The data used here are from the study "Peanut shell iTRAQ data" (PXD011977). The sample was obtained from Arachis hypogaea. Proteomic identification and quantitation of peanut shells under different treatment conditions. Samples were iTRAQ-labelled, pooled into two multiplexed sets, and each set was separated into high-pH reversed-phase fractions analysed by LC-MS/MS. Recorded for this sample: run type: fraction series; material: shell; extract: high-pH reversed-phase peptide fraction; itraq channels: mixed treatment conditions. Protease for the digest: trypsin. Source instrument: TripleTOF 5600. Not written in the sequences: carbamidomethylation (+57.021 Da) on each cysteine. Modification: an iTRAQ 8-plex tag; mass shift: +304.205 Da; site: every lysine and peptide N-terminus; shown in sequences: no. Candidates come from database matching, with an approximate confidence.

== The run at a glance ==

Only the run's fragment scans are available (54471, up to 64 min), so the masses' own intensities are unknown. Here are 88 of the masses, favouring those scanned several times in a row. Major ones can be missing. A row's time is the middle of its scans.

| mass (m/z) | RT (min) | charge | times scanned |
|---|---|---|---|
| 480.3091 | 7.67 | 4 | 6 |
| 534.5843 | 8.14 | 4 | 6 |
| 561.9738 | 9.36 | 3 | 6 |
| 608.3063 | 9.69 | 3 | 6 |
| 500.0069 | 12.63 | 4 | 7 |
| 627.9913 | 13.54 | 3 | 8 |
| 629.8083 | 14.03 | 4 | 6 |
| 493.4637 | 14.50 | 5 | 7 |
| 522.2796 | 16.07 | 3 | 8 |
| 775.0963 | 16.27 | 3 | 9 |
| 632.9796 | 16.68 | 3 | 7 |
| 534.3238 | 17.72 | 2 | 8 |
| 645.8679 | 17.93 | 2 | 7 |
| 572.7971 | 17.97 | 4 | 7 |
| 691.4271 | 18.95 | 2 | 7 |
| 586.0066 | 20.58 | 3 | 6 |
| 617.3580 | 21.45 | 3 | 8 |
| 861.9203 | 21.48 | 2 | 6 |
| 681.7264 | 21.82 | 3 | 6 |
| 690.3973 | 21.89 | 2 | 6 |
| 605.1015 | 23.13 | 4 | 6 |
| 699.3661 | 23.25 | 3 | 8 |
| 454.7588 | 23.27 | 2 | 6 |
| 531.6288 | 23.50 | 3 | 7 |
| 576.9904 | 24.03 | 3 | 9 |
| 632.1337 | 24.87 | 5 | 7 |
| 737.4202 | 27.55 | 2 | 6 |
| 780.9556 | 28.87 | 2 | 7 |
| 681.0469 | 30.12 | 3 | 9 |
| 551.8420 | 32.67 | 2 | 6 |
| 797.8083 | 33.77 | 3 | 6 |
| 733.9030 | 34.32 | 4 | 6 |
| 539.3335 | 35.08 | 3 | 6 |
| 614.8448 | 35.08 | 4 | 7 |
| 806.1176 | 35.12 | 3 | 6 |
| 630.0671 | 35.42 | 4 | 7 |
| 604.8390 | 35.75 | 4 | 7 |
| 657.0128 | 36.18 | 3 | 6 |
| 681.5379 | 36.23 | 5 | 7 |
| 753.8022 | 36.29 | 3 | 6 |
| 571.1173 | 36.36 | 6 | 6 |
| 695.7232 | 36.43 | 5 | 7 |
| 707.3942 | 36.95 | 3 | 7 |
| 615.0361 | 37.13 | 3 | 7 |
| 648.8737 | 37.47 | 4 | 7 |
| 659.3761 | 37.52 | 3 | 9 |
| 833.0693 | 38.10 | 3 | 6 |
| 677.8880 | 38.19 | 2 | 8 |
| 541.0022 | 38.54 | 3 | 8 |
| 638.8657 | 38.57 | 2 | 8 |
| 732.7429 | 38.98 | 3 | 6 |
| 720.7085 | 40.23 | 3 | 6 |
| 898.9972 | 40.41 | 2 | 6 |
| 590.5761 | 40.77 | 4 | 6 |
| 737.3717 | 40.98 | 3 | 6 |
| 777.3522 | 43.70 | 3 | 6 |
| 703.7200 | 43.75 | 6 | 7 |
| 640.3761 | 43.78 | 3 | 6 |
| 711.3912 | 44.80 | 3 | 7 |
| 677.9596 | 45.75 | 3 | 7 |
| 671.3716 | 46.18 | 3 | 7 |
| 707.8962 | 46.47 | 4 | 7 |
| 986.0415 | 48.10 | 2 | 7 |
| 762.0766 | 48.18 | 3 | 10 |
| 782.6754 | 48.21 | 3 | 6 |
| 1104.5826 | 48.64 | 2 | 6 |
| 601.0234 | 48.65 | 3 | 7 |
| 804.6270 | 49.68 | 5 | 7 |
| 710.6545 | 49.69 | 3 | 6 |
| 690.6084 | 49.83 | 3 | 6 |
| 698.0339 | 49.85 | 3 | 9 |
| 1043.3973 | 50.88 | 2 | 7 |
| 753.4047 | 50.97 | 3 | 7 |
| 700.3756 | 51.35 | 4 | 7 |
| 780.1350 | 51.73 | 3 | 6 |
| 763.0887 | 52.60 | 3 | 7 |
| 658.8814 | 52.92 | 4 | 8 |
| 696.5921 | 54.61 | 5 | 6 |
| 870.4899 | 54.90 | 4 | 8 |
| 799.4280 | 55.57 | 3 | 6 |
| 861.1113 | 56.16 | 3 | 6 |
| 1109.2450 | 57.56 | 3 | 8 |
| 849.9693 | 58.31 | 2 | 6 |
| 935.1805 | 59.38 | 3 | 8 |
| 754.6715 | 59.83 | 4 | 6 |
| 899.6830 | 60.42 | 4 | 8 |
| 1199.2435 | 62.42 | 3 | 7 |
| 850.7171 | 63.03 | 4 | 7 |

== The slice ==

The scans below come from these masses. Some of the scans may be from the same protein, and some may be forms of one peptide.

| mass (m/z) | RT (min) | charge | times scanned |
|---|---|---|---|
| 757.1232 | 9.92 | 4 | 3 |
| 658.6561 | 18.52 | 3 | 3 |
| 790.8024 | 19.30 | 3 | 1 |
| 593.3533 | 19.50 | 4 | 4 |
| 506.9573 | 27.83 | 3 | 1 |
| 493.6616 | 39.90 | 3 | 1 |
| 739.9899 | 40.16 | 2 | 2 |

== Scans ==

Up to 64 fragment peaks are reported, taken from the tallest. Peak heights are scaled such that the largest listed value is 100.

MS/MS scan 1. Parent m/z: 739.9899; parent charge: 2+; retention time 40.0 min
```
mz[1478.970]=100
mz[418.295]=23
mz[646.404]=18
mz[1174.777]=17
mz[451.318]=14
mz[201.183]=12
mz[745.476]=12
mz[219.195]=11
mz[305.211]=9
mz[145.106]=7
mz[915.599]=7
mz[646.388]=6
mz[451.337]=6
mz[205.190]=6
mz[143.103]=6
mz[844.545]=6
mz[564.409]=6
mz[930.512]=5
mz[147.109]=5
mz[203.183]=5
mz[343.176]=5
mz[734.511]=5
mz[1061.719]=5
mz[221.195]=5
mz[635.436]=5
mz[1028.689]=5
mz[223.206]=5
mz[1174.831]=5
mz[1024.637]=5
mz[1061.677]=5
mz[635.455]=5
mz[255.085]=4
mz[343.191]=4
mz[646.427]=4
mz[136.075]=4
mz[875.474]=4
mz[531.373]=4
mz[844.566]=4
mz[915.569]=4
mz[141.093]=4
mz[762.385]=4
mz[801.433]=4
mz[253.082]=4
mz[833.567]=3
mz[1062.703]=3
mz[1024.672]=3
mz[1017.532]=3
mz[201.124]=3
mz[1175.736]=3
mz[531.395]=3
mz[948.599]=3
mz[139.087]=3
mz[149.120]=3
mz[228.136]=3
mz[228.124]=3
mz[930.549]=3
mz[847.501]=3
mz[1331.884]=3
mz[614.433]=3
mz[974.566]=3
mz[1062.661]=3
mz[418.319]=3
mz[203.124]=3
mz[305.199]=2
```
Peak labels:
451.318: y1
564.409: y2
635.436: y3
734.511: y4
833.567: y5
948.599: y6
1061.677: y7
418.295: b1
531.373: b2
646.404: b3
745.476: b4
844.545: b5
915.569: b6
1478.970: prec
305.211: whole tag
Match: ILDVVALK
Certainty: very high
Alternative assignments: n/a
From: RRM domain-containing protein (Ahy_A07g032584, A0A445C776)

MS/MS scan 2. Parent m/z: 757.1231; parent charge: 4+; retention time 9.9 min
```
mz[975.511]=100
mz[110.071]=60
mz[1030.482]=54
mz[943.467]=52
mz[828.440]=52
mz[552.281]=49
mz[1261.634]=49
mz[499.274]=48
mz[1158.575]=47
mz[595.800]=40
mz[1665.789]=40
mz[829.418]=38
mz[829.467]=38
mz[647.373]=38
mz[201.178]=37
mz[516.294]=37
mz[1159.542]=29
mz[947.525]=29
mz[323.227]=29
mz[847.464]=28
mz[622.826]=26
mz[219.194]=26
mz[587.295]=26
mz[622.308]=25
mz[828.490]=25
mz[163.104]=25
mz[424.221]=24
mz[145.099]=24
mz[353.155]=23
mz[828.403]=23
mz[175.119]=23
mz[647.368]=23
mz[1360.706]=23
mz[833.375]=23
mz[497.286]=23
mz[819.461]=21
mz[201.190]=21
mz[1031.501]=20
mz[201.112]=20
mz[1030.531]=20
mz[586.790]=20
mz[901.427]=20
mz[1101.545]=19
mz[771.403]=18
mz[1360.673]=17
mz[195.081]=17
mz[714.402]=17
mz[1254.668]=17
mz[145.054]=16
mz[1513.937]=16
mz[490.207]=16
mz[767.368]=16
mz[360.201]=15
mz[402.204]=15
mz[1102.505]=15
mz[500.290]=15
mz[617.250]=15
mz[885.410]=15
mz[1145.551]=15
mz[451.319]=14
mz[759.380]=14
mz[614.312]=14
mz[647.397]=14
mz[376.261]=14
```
Peak labels:
175.119: y1
516.294: y4
714.402: y6
771.403: y7
828.440: y8
943.467: y9
1030.482: y10
1101.545: y11
1158.575: y12
1665.789: y17
833.375: y17²⁺
647.373: b3
847.464: b5
975.511: b6
552.281: b7²⁺
595.800: b8²⁺
1261.634: b9
1360.706: b10
499.274: y4-NH3
759.380: b4-NH3
586.790: b8-H2O²⁺
587.295: b8-NH3²⁺
819.461: a5
947.525: a6
353.155: internal-GTHG
110.071: imm. H
Match: RADEAQQSAVPN[Deamidated]GTHGASN[Deamidated]GGPTPPFR
Certainty: low
Alternative assignments: n/a
From: RRM domain-containing protein (Ahy_A07g032584, A0A445C776), if the peptide is right

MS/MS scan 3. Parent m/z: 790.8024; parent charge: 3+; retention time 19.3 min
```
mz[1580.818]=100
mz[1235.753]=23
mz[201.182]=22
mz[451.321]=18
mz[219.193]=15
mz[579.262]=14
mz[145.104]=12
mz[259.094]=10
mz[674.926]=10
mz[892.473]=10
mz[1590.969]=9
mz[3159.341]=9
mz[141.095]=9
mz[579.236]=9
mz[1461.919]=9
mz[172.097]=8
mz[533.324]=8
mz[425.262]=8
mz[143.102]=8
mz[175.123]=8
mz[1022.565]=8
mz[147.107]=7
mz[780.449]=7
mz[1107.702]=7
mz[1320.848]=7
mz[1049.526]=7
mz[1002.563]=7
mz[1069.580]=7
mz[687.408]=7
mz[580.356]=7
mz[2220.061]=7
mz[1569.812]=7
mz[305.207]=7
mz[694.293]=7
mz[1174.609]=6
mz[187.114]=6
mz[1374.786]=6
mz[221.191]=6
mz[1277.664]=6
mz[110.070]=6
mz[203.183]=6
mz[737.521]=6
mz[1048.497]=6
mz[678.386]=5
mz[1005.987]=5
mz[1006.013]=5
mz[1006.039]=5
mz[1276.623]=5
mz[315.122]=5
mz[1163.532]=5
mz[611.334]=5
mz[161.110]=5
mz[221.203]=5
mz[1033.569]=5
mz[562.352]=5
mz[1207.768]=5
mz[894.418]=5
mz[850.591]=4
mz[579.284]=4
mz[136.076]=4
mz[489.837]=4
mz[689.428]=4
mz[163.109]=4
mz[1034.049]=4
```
Peak labels:
451.321: y1
580.356: y2
780.449: y4
1022.565: y6
737.521: b1
850.591: b2
489.837: b3²⁺
1107.702: b4
1235.753: b5
674.926: b6²⁺
1461.919: b7
1590.969: b8
562.352: y2-H2O
892.473: y5-NH3
1207.768: a5
Match: KLQEQIIEAEEK
Certainty: very high
Alternative assignments: n/a
From: WIT1/2 N-terminal helical bundle domain-containing protein (Ahy_A03g016214, A0A445E2K3)

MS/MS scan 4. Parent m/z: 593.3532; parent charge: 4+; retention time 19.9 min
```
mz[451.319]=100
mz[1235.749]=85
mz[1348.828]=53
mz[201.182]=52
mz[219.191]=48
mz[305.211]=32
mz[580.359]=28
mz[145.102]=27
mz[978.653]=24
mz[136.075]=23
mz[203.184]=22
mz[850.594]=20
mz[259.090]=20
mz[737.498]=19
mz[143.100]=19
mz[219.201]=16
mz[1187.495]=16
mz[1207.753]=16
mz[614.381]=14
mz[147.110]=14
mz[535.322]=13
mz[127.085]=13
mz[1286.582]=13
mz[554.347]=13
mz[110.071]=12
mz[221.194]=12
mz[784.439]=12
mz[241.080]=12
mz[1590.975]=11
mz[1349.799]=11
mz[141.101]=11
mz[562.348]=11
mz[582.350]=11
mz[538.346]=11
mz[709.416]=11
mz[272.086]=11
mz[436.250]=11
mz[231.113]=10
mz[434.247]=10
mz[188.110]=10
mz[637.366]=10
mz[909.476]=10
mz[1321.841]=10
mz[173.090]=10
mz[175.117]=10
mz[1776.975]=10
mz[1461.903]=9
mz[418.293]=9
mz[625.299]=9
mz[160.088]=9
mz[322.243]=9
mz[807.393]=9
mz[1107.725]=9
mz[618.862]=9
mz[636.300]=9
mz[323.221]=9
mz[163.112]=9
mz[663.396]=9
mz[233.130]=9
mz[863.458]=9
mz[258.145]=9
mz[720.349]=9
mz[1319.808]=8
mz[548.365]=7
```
The same neutral mass as scan 3, at another charge. Shared peaks include scan 3's b2, b5, b7, b8, y1 and y2.
Peak labels:
451.319: y1
580.359: y2
709.416: y3
909.476: y5
850.594: b2
978.653: b3
554.347: b4²⁺
1235.749: b5
1348.828: b6
1461.903: b7
1590.975: b8
562.348: y2-H2O
1207.753: a5
305.211: whole tag
Match: KLQEQIIEAEEK
Certainty: very high
Alternative assignments: n/a
From: WIT1/2 N-terminal helical bundle domain-containing protein (Ahy_A03g016214, A0A445E2K3)

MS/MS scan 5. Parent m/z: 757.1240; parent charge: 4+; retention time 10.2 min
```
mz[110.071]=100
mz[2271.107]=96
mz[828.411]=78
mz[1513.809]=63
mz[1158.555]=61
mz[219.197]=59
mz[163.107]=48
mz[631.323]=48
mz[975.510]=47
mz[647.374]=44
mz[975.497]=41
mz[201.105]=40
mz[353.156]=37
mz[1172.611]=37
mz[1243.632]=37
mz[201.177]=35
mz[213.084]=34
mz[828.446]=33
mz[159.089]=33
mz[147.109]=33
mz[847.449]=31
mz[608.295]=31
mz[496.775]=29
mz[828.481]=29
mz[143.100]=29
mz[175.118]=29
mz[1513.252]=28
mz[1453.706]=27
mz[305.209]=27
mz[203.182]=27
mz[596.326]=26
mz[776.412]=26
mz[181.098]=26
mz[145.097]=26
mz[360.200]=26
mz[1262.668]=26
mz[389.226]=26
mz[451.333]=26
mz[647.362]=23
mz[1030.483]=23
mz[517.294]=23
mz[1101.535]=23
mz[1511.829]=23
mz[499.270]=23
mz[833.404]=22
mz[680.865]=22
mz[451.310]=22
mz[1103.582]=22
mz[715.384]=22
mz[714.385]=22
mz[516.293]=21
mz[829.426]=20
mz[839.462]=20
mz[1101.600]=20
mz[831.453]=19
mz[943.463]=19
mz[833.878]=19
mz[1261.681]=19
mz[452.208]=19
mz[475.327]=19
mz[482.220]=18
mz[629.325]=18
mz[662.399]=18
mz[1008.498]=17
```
Peak labels:
175.118: y1
516.293: y4
714.385: y6
828.446: y8
943.463: y9
1030.483: y10
1101.535: y11
1158.555: y12
1453.706: y15
647.374: b3
776.412: b4
847.449: b5
975.510: b6
1103.582: b7
631.323: b9²⁺
680.865: b10²⁺
499.270: y4-NH3
1172.611: b8-H2O
1243.632: b9-H2O
353.156: internal-GTHG
110.071: imm. H
Match: RADEAQQSAVPN[Deamidated]GTHGASN[Deamidated]GGPTPPFR
Certainty: moderate
Alternative assignments: RADEAQQSAVPNGTHGASN[Deamidated]GGPTPPFR at M+1 - very low
The 1 Da shift has two readings: isotope or deamidation.
From: RRM domain-containing protein (Ahy_A07g032584, A0A445C776)

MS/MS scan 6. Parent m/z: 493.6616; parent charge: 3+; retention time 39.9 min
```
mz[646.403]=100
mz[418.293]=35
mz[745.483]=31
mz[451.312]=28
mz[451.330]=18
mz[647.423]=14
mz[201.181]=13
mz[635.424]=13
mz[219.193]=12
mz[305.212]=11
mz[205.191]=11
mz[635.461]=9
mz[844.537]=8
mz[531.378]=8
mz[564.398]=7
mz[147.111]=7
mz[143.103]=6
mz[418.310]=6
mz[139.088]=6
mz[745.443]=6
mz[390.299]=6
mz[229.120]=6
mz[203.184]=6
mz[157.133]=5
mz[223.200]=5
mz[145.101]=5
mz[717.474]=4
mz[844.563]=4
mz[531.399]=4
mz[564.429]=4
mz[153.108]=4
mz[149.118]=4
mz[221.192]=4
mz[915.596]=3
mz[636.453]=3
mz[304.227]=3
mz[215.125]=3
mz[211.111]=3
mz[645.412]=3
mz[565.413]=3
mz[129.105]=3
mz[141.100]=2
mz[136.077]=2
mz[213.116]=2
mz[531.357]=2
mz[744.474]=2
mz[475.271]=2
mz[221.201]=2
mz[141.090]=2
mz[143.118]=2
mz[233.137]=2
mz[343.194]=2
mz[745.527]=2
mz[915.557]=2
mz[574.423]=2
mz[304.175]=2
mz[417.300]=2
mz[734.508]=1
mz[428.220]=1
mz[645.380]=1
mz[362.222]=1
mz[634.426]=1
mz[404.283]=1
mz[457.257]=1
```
The same neutral mass as scan 1, at another charge and at about the same time. Recurring here: that scan's b2, b3, b4, b5, y1, y2, y3 and y4.
Peak labels:
451.312: y1
564.398: y2
635.424: y3
734.508: y4
531.357: y7²⁺
418.293: b1
531.378: b2
646.403: b3
745.483: b4
844.537: b5
915.596: b6
717.474: y4-NH3
390.299: a1
305.212: whole tag
Match: ILDVVALK
Certainty: very high
Alternative assignments: n/a
From: RRM domain-containing protein (Ahy_A07g032584, A0A445C776)

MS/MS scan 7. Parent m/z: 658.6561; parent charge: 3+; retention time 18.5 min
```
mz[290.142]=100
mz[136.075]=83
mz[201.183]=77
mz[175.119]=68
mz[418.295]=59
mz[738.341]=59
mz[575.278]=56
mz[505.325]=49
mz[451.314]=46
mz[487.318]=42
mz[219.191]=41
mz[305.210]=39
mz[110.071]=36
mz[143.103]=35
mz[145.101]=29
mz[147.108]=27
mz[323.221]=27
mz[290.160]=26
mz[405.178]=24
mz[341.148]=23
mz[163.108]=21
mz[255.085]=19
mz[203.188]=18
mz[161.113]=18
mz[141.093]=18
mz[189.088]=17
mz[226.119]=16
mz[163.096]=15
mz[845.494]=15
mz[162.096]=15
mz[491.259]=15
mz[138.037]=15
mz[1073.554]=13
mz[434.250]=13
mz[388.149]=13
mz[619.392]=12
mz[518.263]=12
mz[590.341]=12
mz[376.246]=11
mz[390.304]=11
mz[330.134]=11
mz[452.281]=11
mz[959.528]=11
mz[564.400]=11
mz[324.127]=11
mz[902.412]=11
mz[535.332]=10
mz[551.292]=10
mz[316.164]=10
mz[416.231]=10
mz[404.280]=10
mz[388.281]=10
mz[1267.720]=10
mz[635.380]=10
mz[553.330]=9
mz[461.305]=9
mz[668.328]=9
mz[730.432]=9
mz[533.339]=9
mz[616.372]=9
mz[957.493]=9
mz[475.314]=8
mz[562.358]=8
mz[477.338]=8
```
Peak labels:
175.119: y1
290.142: y2
405.178: y3
518.263: y4
575.278: y5
738.341: y6
418.295: b1
505.325: b2
730.432: b4
959.528: b6
1073.554: b7
388.149: y3-NH3
487.318: b2-H2O
390.304: a1
477.338: a2
226.119: internal-PQ
136.075: imm. Y
305.210: whole tag
Match: ISPQNN[Deamidated]NYYGLN[Deamidated]DR
Certainty: low
Alternative assignments: ISPQN[Deamidated]NNYYGLN[Deamidated]DR - very low; ISPQNNN[Deamidated]YYGLN[Deamidated]DR - very low
The site of the modification is ambiguous.
From: K Homology domain-containing protein (Ahy_A04g019073, A0A445DFE2)

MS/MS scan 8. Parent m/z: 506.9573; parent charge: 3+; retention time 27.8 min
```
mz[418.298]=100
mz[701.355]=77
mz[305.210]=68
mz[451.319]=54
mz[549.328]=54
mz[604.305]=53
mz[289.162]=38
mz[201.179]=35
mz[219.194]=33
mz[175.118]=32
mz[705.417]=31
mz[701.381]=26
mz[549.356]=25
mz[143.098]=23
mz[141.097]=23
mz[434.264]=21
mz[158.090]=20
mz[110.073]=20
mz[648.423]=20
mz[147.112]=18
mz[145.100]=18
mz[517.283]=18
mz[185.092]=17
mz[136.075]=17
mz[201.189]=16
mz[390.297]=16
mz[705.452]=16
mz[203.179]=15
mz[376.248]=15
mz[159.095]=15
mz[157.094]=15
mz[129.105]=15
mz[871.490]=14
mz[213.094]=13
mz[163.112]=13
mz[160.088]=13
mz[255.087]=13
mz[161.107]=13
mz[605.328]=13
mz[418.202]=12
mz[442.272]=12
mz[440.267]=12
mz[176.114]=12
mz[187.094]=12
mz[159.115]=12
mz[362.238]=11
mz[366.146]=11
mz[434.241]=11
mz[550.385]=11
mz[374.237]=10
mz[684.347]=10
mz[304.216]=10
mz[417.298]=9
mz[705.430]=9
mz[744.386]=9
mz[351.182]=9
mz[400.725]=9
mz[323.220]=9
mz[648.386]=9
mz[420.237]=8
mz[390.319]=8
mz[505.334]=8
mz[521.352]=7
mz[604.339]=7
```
Peak labels:
175.118: y1
289.162: y2
418.202: y3
604.305: y5
701.355: y6
351.182: y6²⁺
418.298: b1
549.328: b2
705.430: b4
158.090: y1-NH3
390.297: a1
521.352: a2
305.210: whole tag
Match: IMVGLPSVENR
Certainty: very high
Alternative assignments: n/a
From: AAA+ ATPase domain-containing protein (Ahy_A05g024677, A0A445D6C5)

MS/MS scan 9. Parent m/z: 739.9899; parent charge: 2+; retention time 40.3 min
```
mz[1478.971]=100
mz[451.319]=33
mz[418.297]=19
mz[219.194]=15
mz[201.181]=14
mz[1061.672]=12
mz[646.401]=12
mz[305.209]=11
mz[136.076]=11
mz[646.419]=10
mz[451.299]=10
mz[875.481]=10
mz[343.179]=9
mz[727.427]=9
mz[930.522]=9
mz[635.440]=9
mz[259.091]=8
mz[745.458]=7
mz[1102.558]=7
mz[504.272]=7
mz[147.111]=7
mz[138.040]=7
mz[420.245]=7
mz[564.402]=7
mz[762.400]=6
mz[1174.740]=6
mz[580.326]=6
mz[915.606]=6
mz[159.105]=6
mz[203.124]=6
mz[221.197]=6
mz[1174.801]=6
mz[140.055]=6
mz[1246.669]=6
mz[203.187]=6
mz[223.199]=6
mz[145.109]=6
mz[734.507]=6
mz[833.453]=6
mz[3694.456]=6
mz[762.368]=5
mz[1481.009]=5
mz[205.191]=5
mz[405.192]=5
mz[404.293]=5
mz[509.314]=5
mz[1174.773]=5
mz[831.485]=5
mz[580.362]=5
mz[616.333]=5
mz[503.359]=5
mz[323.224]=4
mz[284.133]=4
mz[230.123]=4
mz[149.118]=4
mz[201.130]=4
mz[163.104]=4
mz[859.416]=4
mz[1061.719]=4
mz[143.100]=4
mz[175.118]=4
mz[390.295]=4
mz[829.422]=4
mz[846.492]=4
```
Same precursor as scan 1 and at about the same time. Shared peaks include that scan's b1, b3, y1, y2, y3 and y4.
Peak labels:
451.319: y1
564.402: y2
635.440: y3
734.507: y4
418.297: b1
646.401: b3
1478.971: prec
Match: ILDVVALK
Certainty: very high
Alternative assignments: n/a
From: RRM domain-containing protein (Ahy_A07g032584, A0A445C776)

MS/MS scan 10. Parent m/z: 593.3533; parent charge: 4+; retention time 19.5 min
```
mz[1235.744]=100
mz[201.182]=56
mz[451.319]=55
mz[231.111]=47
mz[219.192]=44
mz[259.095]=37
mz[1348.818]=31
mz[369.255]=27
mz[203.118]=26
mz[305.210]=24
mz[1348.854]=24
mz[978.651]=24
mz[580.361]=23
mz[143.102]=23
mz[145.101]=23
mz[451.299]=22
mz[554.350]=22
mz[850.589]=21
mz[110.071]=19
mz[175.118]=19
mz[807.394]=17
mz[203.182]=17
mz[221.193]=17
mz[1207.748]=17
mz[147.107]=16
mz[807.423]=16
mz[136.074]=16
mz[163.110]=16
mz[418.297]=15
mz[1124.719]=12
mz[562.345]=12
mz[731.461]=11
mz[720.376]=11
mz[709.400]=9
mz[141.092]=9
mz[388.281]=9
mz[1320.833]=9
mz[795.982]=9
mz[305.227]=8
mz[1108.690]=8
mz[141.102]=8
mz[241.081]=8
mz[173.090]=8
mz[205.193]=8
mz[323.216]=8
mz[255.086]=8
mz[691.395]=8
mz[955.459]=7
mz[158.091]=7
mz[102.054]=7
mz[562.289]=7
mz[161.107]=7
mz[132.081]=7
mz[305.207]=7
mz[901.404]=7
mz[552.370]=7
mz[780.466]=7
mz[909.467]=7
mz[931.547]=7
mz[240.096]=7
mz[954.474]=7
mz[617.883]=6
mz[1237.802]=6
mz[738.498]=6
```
The same precursor as scan 4 and at about the same time. The peaks in common include scan 4's b3, b4²⁺, b5, b6, y1, y2, y3 and y5.
Peak labels:
451.319: y1
580.361: y2
709.400: y3
909.467: y5
369.255: b1²⁺
850.589: b2
978.651: b3
554.350: b4²⁺
1235.744: b5
1348.854: b6
731.461: b7²⁺
795.982: b8²⁺
562.345: y2-H2O
691.395: y3-H2O
1207.748: a5
1320.833: a6
102.054: imm. E
305.210: whole tag
Match: KLQEQIIEAEEK
Certainty: very high
Alternative assignments: n/a
From: WIT1/2 N-terminal helical bundle domain-containing protein (Ahy_A03g016214, A0A445E2K3)

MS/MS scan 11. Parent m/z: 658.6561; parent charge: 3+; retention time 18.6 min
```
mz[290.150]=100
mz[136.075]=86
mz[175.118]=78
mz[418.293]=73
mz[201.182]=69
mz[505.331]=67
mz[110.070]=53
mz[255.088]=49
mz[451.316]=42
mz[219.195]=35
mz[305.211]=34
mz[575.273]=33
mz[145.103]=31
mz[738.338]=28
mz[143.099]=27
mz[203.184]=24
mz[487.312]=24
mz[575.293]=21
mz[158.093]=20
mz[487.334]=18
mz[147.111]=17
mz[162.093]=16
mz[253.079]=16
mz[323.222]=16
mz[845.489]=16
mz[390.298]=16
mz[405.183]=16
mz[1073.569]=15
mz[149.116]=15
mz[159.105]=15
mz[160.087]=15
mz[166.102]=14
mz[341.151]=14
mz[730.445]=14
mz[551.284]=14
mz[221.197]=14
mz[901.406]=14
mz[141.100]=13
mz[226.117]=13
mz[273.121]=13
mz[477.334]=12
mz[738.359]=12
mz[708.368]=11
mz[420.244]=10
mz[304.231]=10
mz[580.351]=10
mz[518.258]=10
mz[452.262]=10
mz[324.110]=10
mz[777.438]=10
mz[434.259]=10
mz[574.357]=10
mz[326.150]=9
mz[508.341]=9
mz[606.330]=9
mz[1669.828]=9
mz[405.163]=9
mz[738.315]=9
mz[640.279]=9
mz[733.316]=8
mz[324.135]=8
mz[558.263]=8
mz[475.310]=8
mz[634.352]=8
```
Peak labels:
175.118: y1
290.150: y2
518.258: y4
575.273: y5
738.338: y6
901.406: y7
418.293: b1
505.331: b2
730.445: b4
1073.569: b7
158.093: y1-NH3
273.121: y2-NH3
487.312: b2-H2O
390.298: a1
477.334: a2
226.117: internal-PQ
136.075: imm. Y
305.211: whole tag
Match: ISPQNNN[Deamidated]YYGLN[Deamidated]DR
Certainty: low
Alternative assignments: ISPQNN[Deamidated]NYYGLN[Deamidated]DR - very low; ISPQN[Deamidated]NNYYGLN[Deamidated]DR - very low
The site of the modification is ambiguous.
From: K Homology domain-containing protein (Ahy_A04g019073, A0A445DFE2)

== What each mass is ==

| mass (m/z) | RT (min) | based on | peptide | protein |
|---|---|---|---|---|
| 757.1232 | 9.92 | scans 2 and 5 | RADEAQQSAVPN[Deamidated]GTHGASN[Deamidated]GGPTPPFR (uncertain) | RRM domain-containing protein (A0A445C776) |
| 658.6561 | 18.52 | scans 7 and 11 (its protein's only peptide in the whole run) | ISPQNNN[Deamidated]YYGLN[Deamidated]DR (site uncertain) | K Homology domain-containing protein (A0A445DFE2) (rests on one peptide) |
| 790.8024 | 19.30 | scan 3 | KLQEQIIEAEEK | WIT1/2 N-terminal helical bundle domain-containing protein (A0A445E2K3) |
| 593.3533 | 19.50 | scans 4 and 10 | KLQEQIIEAEEK | WIT1/2 N-terminal helical bundle domain-containing protein (A0A445E2K3) |
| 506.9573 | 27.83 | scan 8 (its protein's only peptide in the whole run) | IMVGLPSVENR | AAA+ ATPase domain-containing protein (A0A445D6C5) (rests on one peptide) |
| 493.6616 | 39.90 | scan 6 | ILDVVALK | RRM domain-containing protein (A0A445C776) |
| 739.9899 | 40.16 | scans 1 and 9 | ILDVVALK | RRM domain-containing protein (A0A445C776) |

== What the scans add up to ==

- Scans 1, 5, 6 and 9: 2 peptides of RRM domain-containing protein (Ahy_A07g032584, A0A445C776). These scans cover residues 45-52 and 124-150 of its 237 residues. Scan 2 may belong here too.